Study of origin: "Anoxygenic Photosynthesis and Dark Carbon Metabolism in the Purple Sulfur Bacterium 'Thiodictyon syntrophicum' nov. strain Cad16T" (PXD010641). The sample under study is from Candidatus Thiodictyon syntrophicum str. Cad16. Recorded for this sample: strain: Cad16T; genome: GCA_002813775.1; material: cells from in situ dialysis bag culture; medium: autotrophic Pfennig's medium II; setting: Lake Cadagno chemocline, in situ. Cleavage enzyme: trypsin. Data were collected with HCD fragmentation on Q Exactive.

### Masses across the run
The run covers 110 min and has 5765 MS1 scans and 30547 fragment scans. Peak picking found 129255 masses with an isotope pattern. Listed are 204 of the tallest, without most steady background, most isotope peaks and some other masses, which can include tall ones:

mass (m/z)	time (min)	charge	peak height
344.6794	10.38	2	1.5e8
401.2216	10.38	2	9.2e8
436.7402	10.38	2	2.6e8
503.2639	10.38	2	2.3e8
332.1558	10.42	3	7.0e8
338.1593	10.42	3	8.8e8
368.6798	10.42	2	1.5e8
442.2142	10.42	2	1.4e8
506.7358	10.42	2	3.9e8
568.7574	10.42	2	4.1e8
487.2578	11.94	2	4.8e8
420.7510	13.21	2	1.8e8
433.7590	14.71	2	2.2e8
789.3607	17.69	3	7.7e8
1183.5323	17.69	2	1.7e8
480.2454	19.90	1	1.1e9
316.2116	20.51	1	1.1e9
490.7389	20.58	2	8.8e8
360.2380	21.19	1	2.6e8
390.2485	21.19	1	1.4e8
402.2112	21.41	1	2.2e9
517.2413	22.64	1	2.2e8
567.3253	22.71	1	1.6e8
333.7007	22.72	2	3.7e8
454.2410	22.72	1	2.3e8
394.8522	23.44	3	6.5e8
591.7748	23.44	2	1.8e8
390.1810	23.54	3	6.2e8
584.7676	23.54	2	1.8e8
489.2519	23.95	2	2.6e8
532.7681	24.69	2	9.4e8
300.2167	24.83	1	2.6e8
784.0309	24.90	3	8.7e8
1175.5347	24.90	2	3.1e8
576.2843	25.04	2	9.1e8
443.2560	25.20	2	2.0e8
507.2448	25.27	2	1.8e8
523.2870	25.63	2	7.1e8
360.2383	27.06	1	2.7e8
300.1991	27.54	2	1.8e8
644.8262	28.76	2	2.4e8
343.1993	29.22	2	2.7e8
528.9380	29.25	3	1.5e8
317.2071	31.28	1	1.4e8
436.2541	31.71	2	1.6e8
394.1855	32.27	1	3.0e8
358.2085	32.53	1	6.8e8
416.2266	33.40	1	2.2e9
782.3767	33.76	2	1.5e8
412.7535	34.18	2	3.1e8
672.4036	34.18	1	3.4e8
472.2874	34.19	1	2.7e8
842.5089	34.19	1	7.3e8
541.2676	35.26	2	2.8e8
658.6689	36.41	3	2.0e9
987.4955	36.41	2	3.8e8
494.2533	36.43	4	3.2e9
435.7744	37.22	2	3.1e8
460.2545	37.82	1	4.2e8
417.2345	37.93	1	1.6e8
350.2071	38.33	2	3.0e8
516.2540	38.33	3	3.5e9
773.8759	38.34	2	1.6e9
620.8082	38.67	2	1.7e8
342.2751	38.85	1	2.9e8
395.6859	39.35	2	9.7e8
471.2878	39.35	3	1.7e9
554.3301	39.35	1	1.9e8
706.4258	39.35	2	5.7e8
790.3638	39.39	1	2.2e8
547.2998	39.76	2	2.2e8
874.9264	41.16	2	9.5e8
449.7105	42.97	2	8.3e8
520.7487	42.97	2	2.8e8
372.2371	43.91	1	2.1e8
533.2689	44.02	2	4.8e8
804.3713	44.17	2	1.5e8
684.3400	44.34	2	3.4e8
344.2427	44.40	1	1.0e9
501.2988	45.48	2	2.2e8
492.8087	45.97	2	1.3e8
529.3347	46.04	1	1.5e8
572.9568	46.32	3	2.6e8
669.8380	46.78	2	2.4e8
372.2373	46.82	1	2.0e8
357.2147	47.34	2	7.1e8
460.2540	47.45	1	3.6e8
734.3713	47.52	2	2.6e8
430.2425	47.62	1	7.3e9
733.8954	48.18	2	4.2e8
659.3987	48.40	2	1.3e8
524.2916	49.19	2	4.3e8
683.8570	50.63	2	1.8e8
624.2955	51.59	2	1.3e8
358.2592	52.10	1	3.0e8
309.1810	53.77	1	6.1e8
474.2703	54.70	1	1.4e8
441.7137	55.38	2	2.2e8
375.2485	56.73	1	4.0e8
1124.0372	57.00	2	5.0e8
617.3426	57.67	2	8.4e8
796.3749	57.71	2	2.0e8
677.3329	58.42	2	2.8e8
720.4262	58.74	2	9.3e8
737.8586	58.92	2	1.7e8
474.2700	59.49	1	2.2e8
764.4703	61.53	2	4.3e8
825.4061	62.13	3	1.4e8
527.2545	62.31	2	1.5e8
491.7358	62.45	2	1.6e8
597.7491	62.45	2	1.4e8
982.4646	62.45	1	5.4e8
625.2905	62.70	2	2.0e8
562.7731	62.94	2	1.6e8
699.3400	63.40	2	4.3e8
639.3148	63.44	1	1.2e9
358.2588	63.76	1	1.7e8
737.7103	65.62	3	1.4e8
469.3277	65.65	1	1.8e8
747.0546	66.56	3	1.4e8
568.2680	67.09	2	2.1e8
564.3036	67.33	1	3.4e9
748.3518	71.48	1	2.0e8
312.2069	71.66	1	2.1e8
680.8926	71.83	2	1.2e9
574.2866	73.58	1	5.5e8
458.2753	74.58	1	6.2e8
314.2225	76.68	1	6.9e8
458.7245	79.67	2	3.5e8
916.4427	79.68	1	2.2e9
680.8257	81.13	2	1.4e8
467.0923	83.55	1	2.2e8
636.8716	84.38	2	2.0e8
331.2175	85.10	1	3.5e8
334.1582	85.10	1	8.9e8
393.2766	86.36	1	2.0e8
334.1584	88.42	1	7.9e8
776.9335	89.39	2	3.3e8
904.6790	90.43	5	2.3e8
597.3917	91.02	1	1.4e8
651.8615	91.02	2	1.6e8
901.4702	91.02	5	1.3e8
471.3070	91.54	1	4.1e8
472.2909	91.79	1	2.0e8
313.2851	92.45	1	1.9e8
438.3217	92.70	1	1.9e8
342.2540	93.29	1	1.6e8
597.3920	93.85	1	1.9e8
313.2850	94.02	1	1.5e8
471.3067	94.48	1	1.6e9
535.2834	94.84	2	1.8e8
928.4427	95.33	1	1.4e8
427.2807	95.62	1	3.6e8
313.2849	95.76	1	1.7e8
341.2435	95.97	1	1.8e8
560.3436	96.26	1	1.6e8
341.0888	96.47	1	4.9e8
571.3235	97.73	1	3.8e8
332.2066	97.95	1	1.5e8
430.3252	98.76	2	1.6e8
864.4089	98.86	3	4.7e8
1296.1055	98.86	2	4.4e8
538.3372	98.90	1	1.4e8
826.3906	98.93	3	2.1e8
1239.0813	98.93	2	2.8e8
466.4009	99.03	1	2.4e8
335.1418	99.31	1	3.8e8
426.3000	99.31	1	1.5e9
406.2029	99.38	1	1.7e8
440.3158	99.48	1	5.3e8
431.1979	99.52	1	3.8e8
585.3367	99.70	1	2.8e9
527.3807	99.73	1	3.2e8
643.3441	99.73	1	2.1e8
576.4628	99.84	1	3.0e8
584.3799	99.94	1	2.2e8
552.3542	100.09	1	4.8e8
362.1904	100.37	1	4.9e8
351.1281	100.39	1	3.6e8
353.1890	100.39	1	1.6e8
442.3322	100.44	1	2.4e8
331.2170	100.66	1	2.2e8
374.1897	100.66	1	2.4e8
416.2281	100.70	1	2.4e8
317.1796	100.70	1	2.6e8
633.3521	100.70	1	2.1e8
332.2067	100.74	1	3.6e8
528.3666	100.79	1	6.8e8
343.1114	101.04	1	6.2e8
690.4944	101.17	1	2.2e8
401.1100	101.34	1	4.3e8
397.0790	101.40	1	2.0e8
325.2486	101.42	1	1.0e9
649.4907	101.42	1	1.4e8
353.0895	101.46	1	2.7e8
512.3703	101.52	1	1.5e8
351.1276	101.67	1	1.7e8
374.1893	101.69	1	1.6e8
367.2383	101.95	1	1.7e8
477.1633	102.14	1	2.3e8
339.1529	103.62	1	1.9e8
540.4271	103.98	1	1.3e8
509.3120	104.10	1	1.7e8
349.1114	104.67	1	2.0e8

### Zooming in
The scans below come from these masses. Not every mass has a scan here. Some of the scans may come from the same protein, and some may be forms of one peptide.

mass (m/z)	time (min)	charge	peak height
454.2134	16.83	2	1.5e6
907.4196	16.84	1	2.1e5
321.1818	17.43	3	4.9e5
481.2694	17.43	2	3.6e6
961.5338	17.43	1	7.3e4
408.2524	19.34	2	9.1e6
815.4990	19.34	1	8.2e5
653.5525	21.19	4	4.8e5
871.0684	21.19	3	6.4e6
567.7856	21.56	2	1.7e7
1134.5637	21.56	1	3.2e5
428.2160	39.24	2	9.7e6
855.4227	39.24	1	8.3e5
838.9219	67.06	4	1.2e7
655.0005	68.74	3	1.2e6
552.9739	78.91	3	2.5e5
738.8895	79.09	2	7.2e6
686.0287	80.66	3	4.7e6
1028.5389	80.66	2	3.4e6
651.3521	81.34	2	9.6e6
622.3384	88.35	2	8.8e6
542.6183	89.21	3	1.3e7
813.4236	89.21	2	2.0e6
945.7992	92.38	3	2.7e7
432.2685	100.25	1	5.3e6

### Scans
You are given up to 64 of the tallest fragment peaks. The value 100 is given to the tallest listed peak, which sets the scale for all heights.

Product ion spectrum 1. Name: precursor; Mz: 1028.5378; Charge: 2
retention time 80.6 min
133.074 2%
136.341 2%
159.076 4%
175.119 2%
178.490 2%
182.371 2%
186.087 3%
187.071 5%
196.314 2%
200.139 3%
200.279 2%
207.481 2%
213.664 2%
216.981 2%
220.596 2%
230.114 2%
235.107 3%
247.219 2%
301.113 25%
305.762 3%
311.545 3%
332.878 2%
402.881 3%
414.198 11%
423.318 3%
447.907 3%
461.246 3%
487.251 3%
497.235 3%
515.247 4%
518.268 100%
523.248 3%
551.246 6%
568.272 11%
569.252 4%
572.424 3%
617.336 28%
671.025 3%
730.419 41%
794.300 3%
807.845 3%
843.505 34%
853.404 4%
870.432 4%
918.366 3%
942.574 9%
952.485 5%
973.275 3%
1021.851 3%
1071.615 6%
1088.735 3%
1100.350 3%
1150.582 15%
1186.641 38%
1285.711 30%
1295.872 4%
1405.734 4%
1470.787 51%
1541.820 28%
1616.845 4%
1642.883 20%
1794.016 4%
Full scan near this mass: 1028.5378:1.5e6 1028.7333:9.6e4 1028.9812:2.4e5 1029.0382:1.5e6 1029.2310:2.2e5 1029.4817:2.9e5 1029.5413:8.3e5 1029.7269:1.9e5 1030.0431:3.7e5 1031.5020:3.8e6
Identified fragments: 175.119 is y1, 461.246 is y4, 518.268 is y5, 617.336 is y6, 730.419 is y7, 843.505 is y8, 942.574 is y9, 1071.615 is y10, 1186.641 is y11, 1285.711 is y12, 1470.787 is y14, 1541.820 is y15, 1642.883 is y16, 187.071 is b2, 301.113 is b3, 414.198 is b4, 515.247 is b5, 870.432 is b9, 497.235 is b5-H2O, 568.272 is b6-H2O, 569.252 is b6-NH3, 853.404 is b9-NH3, 159.076 is a2, 487.251 is a5, 186.087 is internal AN, 230.114 is internal QT
Possible identities:
#1 DANLTAGQVDEVILVGGQTR	99%
From: Chaperone protein DnaK (dnaK, A0A2K8UEL3, Candidatus Thiodictyon)

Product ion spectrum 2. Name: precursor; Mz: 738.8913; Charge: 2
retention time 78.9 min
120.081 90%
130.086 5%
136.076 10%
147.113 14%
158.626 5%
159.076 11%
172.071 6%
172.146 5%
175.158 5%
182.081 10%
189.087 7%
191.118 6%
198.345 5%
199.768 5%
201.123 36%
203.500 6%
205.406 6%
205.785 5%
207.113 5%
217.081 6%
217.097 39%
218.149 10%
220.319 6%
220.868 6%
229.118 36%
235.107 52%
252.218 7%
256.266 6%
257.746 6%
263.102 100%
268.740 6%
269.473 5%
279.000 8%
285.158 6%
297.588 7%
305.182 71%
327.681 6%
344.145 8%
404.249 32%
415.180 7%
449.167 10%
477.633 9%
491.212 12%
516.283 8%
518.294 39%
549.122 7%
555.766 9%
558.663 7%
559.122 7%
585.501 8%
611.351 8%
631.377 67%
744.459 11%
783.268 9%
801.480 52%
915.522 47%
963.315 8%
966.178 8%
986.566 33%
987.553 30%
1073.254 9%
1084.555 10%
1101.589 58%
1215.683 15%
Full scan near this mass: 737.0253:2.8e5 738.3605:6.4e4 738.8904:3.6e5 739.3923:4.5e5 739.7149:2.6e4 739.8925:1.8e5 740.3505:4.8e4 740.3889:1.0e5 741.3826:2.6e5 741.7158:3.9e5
Identified fragments: 147.113 is y1, 218.149 is y2, 305.182 is y3, 404.249 is y4, 518.294 is y5, 631.377 is y6, 744.459 is y7, 801.480 is y8, 915.522 is y9, 986.566 is y10, 1101.589 is y11, 263.102 is b2, 491.212 is b4, 130.086 is y1-NH3, 201.123 is y2-NH3, 1084.555 is y11-NH3, 235.107 is a2, 159.076 is internal SA, 172.071 is internal NG, 229.118 is internal DI, 285.158 is internal NGI, 344.145 is internal DID, 415.180 is internal DIDA, 120.081 is F immonium
Possible identities:
#1 FDIDANGILNVSAK	99%
From: Chaperone protein DnaK (dnaK, A0A2K8UEL3, Candidatus Thiodictyon)

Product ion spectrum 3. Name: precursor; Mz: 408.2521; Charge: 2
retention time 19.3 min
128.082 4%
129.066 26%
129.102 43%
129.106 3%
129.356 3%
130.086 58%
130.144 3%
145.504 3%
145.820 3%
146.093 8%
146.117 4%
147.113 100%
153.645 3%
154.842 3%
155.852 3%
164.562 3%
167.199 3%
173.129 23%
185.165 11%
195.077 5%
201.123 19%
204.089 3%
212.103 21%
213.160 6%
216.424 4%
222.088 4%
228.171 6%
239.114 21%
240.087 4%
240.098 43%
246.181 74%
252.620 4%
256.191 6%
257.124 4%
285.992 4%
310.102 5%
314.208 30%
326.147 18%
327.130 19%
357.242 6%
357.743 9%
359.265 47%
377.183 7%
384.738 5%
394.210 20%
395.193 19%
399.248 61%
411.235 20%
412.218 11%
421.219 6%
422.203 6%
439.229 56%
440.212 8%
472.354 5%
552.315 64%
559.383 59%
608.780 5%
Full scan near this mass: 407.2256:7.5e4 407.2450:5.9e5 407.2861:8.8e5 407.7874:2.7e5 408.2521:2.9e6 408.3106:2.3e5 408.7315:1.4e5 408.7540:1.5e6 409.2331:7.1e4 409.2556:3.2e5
Identified fragments: 147.113 is y1, 246.181 is y2, 359.265 is y3, 472.354 is y4, 559.383 is y5, 257.124 is b2, 129.102 is y1-H2O, 130.086 is y1-NH3, 228.171 is y2-H2O, 239.114 is b2-H2O, 240.098 is b2-NH3, 326.147 is b3-H2O, 327.130 is b3-NH3, 439.229 is b4-H2O, 440.212 is b4-NH3, 552.315 is b5-H2O, 399.248 is parent-H2O^2, 173.129 is internal SI-CO, 185.165 is internal IV-CO, 201.123 is internal SI, 213.160 is internal IV, 314.208 is internal SII
Possible identities:
#1 QQSIIVK	99%
From: Chaperone protein DnaK (dnaK, A0A2K8UEL3, Candidatus Thiodictyon)

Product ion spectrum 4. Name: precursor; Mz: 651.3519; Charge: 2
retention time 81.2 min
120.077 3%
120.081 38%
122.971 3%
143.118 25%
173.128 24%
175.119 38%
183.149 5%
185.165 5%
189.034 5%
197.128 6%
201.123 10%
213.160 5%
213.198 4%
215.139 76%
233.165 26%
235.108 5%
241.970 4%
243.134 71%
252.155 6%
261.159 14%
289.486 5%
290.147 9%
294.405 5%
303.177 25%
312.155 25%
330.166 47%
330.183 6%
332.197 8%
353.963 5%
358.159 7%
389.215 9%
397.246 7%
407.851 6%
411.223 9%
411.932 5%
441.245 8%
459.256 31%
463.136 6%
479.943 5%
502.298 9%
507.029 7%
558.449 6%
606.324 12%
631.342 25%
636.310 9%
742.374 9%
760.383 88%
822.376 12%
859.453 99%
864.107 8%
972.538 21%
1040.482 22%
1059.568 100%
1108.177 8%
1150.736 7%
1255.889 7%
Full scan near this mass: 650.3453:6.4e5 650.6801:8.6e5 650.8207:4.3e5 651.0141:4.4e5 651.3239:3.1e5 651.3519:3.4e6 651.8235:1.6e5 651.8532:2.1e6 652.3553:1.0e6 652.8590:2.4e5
Identified fragments: 175.119 is y1, 290.147 is y2, 389.215 is y3, 502.298 is y4, 631.342 is y5, 760.383 is y6, 859.453 is y7, 972.538 is y8, 1059.568 is y9, 243.134 is b2, 330.166 is b3, 742.374 is y6-H2O, 312.155 is b3-H2O, 215.139 is a2, 173.128 is internal SL-CO, 185.165 is internal LV-CO, 201.123 is internal SL, 213.160 is internal LV, 358.159 is internal VEE
Possible identities:
#1 LESLVEELVDR	99%
From: Chaperone protein DnaK (dnaK, A0A2K8UEL3, Candidatus Thiodictyon)

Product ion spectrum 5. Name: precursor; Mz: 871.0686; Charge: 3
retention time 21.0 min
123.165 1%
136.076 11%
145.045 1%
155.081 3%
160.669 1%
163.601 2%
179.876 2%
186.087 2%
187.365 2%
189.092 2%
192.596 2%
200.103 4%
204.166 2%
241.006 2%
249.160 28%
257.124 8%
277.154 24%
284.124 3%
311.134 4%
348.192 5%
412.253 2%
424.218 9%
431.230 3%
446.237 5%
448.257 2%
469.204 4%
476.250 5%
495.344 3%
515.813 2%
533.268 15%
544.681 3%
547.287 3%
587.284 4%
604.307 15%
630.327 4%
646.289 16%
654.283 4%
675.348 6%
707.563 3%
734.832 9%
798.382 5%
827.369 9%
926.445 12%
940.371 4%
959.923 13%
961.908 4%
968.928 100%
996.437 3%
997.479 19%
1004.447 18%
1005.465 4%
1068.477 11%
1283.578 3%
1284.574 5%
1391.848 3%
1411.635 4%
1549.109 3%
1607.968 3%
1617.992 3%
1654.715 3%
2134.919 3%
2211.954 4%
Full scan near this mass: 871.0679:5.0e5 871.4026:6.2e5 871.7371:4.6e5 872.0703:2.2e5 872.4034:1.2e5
Identified fragments: 446.237 is y6, 798.382 is y10, 926.445 is y12, 997.479 is y13, 1283.578 is y17, 1411.635 is y19, 734.832 is y20^2, 827.369 is y22^2, 968.928 is y25^2, 1068.477 is y28^2, 277.154 is b2, 348.192 is b3, 476.250 is b4, 533.268 is b5, 604.307 is b6, 675.348 is b7, 1004.447 is b24^2, 959.923 is y25-H2O^2, 587.284 is b6-NH3, 249.160 is a2, 448.257 is a4, 155.081 is internal PG, 186.087 is internal QG, 200.103 is internal AQ, 257.124 is internal AQG, 284.124 is internal PGE, 469.204 is internal PGEGQ, 136.076 is Y immonium, 1284.574 is y17 13C
Possible identities:
#1 LYAQGAAPGEGQGGAGGGDAGAGHASGGGGAK	90%
From: Chaperone protein DnaK (dnaK, A0A2K8UEL3, Candidatus Thiodictyon)

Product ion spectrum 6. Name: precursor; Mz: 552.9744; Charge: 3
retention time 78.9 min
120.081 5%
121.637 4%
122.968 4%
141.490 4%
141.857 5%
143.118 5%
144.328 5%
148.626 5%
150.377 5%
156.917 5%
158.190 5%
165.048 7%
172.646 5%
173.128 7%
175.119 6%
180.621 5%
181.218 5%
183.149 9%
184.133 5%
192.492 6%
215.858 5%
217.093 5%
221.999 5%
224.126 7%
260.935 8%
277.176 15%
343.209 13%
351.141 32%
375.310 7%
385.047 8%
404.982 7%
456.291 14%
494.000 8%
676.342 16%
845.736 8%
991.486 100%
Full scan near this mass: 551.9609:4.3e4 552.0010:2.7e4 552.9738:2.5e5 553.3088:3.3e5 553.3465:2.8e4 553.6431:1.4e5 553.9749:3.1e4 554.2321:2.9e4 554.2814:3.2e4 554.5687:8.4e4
Identified fragments: 175.119 is y1, 343.209 is y3, 456.291 is y4, 277.176 is y5^2, 676.342 is b6, 991.486 is b9, 173.128 is a2, 120.081 is F immonium
Possible identities:
#1 SLGRFDLSDIPLAPR	90%
From: Chaperone protein DnaK (dnaK, A0A2K8UEL3, Candidatus Thiodictyon)

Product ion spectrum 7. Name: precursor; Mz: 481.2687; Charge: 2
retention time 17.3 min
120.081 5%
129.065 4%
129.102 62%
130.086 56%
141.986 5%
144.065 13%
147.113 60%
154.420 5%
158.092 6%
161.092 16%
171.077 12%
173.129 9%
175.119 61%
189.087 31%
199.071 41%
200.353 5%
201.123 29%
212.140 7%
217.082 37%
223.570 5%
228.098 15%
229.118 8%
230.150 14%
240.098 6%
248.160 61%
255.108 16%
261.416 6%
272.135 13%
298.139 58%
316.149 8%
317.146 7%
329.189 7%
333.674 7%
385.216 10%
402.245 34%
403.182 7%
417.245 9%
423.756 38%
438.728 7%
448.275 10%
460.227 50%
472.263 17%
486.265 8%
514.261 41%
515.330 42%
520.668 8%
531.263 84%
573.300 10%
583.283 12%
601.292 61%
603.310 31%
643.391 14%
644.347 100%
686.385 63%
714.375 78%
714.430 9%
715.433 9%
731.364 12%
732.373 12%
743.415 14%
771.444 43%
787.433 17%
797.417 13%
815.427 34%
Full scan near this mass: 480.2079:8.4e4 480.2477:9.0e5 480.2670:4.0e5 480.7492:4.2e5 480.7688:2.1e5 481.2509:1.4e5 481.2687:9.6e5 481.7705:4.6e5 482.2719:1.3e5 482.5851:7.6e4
Identified fragments: 147.113 is y1, 248.160 is y2, 448.275 is y4, 423.756 is y7^2, 272.135 is b2, 385.216 is b3, 514.261 is b4, 601.292 is b5, 714.375 is b6, 815.427 is b7, 129.102 is y1-H2O, 130.086 is y1-NH3, 230.150 is y2-H2O, 255.108 is b2-NH3, 583.283 is b5-H2O, 797.417 is b7-H2O, 486.265 is a4, 573.300 is a5, 686.385 is a6, 787.433 is a7, 472.263 is parent-H2O^2
Possible identities:
#1 DRIESLTK	99%
From: Chaperone protein DnaK (dnaK, A0A2K8UEL3, Candidatus Thiodictyon)
Likely co-fragmented peptide: DTVLANGNR, charge 2, m/z 480.25; its peaks: 175.119 is y1, 217.082 is b2, 316.149 is b3, 460.227 is y4, 531.263 is y5, 644.347 is y6, 743.415 is y7

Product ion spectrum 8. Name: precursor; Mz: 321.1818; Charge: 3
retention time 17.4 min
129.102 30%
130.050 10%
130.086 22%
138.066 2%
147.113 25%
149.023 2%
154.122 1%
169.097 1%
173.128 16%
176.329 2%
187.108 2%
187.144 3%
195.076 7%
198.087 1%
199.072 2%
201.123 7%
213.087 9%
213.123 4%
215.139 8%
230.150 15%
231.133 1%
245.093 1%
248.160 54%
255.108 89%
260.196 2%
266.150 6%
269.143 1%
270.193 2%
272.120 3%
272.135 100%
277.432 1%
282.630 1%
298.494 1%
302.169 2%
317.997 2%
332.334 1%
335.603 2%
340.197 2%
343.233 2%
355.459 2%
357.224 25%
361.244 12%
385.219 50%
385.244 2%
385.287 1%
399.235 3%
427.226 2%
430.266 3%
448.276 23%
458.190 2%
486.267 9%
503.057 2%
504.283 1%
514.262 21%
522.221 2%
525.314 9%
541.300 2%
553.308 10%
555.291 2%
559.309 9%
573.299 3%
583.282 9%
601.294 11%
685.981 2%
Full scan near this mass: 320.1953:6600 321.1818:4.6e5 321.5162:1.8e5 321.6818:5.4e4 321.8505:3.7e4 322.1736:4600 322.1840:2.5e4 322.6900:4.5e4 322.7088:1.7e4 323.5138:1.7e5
Same neutral mass as scan 7, at another charge and at about the same time. Recurring here: that scan's b2, b3, b4, b5, y1, y2 and y4.
Identified fragments: 147.113 is y1, 248.160 is y2, 361.244 is y3, 448.276 is y4, 272.135 is b2, 385.219 is b3, 514.262 is b4, 601.294 is b5, 129.102 is y1-H2O, 130.086 is y1-NH3, 230.150 is y2-H2O, 231.133 is y2-NH3, 343.233 is y3-H2O, 430.266 is y4-H2O, 559.309 is y5-H2O, 255.108 is b2-NH3, 583.282 is b5-H2O, 357.224 is a3, 486.267 is a4, 573.299 is a5, 173.128 is internal SL-CO, 187.144 is internal LT-CO, 201.123 is internal SL, 215.139 is internal LT, 270.193 is internal RI, 302.169 is internal SLT, 399.235 is internal RIE
Possible identities:
#1 DRIESLTK	99%
From: Chaperone protein DnaK (dnaK, A0A2K8UEL3, Candidatus Thiodictyon)

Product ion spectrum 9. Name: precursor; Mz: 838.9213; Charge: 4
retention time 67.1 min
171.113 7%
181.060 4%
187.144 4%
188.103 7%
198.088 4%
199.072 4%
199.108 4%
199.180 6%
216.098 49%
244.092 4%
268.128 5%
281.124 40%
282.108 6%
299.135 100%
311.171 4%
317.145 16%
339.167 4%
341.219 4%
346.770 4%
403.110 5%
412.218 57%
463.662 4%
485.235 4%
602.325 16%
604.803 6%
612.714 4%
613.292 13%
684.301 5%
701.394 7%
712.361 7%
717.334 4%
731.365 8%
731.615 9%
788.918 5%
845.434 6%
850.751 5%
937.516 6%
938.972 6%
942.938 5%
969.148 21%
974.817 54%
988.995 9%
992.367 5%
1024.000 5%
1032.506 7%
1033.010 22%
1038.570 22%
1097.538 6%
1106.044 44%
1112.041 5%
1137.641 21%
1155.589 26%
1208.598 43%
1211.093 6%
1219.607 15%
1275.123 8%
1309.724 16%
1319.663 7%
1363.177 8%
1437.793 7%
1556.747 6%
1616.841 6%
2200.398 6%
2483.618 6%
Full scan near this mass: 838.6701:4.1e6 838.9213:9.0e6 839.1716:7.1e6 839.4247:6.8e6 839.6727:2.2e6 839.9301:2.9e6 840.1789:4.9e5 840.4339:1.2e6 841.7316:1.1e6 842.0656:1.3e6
Identified fragments: 602.325 is y5, 701.394 is y6, 937.516 is y8, 1038.570 is y9, 1137.641 is y10, 1309.724 is y12, 1437.793 is y13, 845.434 is y15^2, 988.995 is y18^2, 1032.506 is y19^2, 1106.044 is y20^2, 1155.589 is y21^2, 1219.607 is y22^2, 974.817 is y27^3, 216.098 is b2, 317.145 is b3, 1024.000 is y19-NH3^2, 1097.538 is y20-NH3^2, 1211.093 is y22-NH3^2, 1275.123 is y23-NH3^2, 198.088 is b2-H2O, 199.072 is b2-NH3, 299.135 is b3-H2O, 412.218 is b4-H2O, 188.103 is a2, 171.113 is internal AV, 199.108 is internal PT, 341.219 is internal VLQ, 485.235 is internal PTSAQ, 613.292 is internal PTSAQQ, 1033.010 is y19^2 13C
Possible identities:
#1 NTTIPTSAQQVFSTADDHQTAVTVHVLQGER isolated at M+1	95%
From: Chaperone protein DnaK (dnaK, A0A2K8UEL3, Candidatus Thiodictyon)

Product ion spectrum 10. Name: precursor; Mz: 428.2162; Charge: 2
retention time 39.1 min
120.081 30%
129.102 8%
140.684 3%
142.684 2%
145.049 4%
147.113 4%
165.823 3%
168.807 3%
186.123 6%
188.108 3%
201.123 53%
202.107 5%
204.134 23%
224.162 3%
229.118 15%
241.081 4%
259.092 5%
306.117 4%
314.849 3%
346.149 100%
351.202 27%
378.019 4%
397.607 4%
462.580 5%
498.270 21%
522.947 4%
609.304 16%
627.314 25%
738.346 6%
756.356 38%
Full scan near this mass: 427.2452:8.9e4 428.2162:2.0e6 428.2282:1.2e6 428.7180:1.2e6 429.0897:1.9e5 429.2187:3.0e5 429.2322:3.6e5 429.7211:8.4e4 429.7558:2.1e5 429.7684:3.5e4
Identified fragments: 147.113 is y1, 204.134 is y2, 351.202 is y3, 498.270 is y4, 627.314 is y5, 756.356 is y6, 229.118 is b2, 129.102 is y1-H2O, 186.123 is y2-H2O, 609.304 is y5-H2O, 738.346 is y6-H2O, 201.123 is a2, 241.081 is internal EE-H2O, 259.092 is internal EE, 120.081 is F immonium
Possible identities:
#1 VEEFFGK	99%
From: Chaperone protein DnaK (dnaK, A0A2K8UEL3, Candidatus Thiodictyon)

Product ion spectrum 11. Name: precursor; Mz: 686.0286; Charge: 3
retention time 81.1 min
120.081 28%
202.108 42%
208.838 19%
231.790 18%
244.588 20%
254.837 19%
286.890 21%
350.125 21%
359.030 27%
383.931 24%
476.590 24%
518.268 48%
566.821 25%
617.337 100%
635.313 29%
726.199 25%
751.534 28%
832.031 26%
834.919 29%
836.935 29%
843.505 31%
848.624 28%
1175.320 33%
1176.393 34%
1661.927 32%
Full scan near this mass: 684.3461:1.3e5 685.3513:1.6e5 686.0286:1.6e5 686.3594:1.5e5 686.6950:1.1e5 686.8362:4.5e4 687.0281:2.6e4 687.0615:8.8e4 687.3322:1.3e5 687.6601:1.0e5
Same neutral mass as scan 1, at another charge. Shared peaks include that scan's y5, y6 and y8.
Identified fragments: 518.268 is y5, 617.337 is y6, 843.505 is y8
Possible identities:
#1 DANLTAGQVDEVILVGGQTR	60%
From: Chaperone protein DnaK (dnaK, A0A2K8UEL3, Candidatus Thiodictyon), if the peptide is right

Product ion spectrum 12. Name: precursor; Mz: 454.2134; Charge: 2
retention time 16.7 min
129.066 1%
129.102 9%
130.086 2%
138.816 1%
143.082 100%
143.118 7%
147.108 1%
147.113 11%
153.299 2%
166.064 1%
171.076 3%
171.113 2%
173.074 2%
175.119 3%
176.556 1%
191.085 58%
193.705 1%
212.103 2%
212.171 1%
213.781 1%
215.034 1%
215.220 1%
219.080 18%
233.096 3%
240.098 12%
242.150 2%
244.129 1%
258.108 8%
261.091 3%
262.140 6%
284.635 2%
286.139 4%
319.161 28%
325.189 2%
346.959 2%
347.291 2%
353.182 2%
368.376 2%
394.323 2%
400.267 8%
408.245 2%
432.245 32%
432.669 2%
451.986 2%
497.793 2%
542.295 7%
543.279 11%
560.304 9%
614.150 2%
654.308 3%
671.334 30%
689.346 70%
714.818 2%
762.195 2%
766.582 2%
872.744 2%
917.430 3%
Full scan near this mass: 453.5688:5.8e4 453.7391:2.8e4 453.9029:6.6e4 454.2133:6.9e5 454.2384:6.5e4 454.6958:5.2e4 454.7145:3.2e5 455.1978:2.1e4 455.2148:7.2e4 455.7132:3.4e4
Identified fragments: 147.113 is y1, 262.140 is y2, 319.161 is y3, 432.245 is y4, 560.304 is y5, 689.346 is y6, 219.080 is b2, 129.102 is y1-H2O, 130.086 is y1-NH3, 244.129 is y2-H2O, 542.295 is y5-H2O, 543.279 is y5-NH3, 671.334 is y6-H2O, 191.085 is a2, 143.118 is internal LG-CO, 171.113 is internal LG, 233.096 is internal ME-CO, 240.098 is internal EQ-H2O, 242.150 is internal QL, 258.108 is internal EQ, 261.091 is internal ME, 286.139 is internal LGD
Possible identities:
#1 SMEQLGDK	99%
From: Chaperone protein DnaK (dnaK, A0A2K8UEL3, Candidatus Thiodictyon)

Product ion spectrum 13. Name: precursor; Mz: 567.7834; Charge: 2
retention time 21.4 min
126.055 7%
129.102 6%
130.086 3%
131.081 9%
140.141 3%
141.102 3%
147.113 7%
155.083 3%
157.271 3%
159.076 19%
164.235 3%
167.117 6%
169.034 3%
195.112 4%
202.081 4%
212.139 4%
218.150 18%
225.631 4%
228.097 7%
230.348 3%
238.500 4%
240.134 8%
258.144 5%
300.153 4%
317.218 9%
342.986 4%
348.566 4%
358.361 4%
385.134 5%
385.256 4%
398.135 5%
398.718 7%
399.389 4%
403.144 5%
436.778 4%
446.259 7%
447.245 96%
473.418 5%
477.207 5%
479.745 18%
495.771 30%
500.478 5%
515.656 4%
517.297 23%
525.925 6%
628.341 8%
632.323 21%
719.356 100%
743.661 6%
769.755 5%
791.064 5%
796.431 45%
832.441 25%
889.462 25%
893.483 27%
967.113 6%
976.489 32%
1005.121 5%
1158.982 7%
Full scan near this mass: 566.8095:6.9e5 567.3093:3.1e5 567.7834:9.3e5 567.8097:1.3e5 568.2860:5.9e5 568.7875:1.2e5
Identified fragments: 147.113 is y1, 218.150 is y2, 317.218 is y3, 446.259 is y4, 517.297 is y5, 632.323 is y6, 719.356 is y7, 832.441 is y8, 889.462 is y9, 976.489 is y10, 159.076 is b2, 129.102 is y1-H2O, 130.086 is y1-NH3, 479.745 is y10-H2O^2, 228.097 is b3-H2O, 131.081 is a2, 240.134 is internal SGL-H2O, 258.144 is internal SGL, 300.153 is internal AEV, 403.144 is internal SDAE
Possible identities:
#1 ASSGLSDAEVAK	99%
From: Chaperone protein DnaK (dnaK, A0A2K8UEL3, Candidatus Thiodictyon)

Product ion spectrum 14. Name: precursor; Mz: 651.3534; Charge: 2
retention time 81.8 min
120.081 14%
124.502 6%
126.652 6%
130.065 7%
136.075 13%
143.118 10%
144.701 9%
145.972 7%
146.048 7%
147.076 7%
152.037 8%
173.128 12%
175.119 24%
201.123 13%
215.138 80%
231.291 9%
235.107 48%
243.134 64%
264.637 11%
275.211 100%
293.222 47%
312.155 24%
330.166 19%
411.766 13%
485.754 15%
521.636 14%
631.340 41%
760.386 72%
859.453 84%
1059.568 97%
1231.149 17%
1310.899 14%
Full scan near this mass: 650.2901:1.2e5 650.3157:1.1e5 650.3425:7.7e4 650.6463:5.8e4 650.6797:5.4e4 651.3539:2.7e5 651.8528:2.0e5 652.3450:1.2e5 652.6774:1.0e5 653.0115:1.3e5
Same precursor as scan 4. The peaks in common include scan 4's b2, b3, y1, y5, y6, y7 and y9.
Identified fragments: 175.119 is y1, 631.340 is y5, 760.386 is y6, 859.453 is y7, 1059.568 is y9, 243.134 is b2, 330.166 is b3, 312.155 is b3-H2O, 215.138 is a2, 173.128 is internal SL-CO, 201.123 is internal SL
Possible identities:
#1 LESLVEELVDR	99%
From: Chaperone protein DnaK (dnaK, A0A2K8UEL3, Candidatus Thiodictyon)

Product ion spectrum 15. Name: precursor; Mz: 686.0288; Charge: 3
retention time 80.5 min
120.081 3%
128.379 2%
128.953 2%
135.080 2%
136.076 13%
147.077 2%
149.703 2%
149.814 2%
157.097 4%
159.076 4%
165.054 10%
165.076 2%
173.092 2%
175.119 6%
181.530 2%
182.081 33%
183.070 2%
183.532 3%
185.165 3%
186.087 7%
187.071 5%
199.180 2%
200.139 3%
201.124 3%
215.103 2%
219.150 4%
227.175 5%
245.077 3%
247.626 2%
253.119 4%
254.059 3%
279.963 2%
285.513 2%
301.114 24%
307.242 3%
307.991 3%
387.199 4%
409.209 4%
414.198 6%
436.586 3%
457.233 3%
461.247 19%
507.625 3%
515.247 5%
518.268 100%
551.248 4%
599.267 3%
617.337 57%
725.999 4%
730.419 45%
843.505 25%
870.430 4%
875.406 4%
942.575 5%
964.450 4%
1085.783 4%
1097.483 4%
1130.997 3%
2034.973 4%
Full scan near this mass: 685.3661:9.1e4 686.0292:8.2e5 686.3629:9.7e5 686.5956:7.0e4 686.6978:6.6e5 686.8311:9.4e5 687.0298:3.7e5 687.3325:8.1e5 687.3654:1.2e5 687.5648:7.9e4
Same neutral mass as scan 1, at another charge and at about the same time. The peaks in common include scan 1's b9, y1, y4, y5, y6, y7, y8 and y9.
Identified fragments: 175.119 is y1, 461.247 is y4, 518.268 is y5, 617.337 is y6, 730.419 is y7, 843.505 is y8, 942.575 is y9, 187.071 is b2, 301.114 is b3, 414.198 is b4, 515.247 is b5, 870.430 is b9, 387.199 is y3-NH3, 1097.483 is b11-NH3, 159.076 is a2, 157.097 is internal VG, 173.092 is internal TA, 186.087 is internal AN, 199.180 is internal IL-CO, 215.103 is internal VD, 227.175 is internal IL, 245.077 is internal DE, 457.233 is internal DEVI
Possible identities:
#1 DANLTAGQVDEVILVGGQTR	99%
From: Chaperone protein DnaK (dnaK, A0A2K8UEL3, Candidatus Thiodictyon)

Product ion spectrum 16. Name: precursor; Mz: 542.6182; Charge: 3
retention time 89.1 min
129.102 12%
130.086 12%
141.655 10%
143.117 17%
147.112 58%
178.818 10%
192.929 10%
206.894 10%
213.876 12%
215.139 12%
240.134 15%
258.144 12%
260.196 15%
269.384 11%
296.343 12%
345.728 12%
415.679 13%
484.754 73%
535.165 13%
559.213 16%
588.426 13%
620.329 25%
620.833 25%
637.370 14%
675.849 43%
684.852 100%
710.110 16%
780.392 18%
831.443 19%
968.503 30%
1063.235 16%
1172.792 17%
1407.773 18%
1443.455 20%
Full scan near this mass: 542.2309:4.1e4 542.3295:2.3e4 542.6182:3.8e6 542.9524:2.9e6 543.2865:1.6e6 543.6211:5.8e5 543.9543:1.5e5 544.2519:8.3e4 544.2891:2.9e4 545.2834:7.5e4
Identified fragments: 147.112 is y1, 260.196 is y2, 831.443 is y7, 968.503 is y8, 484.754 is y8^2, 620.329 is y11^2, 684.852 is y12^2, 258.144 is b3, 129.102 is y1-H2O, 130.086 is y1-NH3, 675.849 is y12-H2O^2, 240.134 is b3-H2O, 620.833 is y11^2 13C
Possible identities:
#1 SGIESALHELEEAIK	90%
From: Chaperone protein DnaK (dnaK, A0A2K8UEL3, Candidatus Thiodictyon)

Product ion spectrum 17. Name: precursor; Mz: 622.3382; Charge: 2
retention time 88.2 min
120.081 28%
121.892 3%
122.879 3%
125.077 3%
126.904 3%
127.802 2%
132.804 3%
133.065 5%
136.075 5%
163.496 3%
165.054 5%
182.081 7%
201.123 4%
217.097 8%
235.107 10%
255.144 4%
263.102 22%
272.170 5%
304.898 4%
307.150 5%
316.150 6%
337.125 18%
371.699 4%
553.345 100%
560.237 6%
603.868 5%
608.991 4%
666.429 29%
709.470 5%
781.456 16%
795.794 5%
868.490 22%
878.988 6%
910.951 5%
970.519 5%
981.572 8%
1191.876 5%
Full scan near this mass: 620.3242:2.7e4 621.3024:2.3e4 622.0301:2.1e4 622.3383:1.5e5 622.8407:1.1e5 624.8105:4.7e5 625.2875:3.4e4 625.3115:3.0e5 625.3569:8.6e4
Identified fragments: 272.170 is y2, 553.345 is y5, 666.429 is y6, 781.456 is y7, 868.490 is y8, 981.572 is y9, 263.102 is b2, 255.144 is y2-NH3, 560.237 is b5-H2O, 235.107 is a2, 201.123 is internal LS, 316.150 is internal DLS, 120.081 is F immonium
Possible identities:
#1 FDLSDIPLAPR	99%
From: Chaperone protein DnaK (dnaK, A0A2K8UEL3, Candidatus Thiodictyon)

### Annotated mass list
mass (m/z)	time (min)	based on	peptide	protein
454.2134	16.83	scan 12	SMEQLGDK	dnaK
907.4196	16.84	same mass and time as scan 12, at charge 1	SMEQLGDK	dnaK
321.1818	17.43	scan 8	DRIESLTK	dnaK
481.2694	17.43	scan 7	DRIESLTK	dnaK
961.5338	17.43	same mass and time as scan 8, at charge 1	DRIESLTK	dnaK
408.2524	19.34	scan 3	QQSIIVK	dnaK
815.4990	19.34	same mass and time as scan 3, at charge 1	QQSIIVK	dnaK
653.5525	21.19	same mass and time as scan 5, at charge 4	LYAQGAAPGEGQGGAGGGDAGAGHASGGGGAK	dnaK
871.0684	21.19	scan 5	LYAQGAAPGEGQGGAGGGDAGAGHASGGGGAK	dnaK
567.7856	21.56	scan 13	ASSGLSDAEVAK	dnaK
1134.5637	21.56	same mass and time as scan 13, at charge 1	ASSGLSDAEVAK	dnaK
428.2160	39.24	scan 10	VEEFFGK	dnaK
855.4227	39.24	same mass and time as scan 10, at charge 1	VEEFFGK	dnaK
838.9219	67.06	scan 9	NTTIPTSAQQVFSTADDHQTAVTVHVLQGER isolated at M+1	dnaK
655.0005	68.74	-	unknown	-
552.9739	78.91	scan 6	SLGRFDLSDIPLAPR	dnaK
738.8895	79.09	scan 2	FDIDANGILNVSAK	dnaK
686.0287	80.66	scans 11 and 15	DANLTAGQVDEVILVGGQTR	dnaK
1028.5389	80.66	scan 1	DANLTAGQVDEVILVGGQTR	dnaK
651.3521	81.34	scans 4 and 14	LESLVEELVDR	dnaK
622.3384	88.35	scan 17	FDLSDIPLAPR	dnaK
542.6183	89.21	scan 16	SGIESALHELEEAIK	dnaK
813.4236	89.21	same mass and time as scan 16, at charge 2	SGIESALHELEEAIK	dnaK
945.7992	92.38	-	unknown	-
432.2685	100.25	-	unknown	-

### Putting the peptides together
- Scans 1, 2, 3, 4, 5, 6, 7, 8, 9, 10, 12, 13, 14, 15, 16 and 17: 13 peptides of Chaperone protein DnaK (dnaK, A0A2K8UEL3, Candidatus Thiodictyon). These scans cover residues 305-315, 326-345, 353-359, 415-445, 453-467, 476-489, 496-514, 549-556, 563-577, 582-589 and 602-633 of its 649 residues. Scan 11 may belong here too.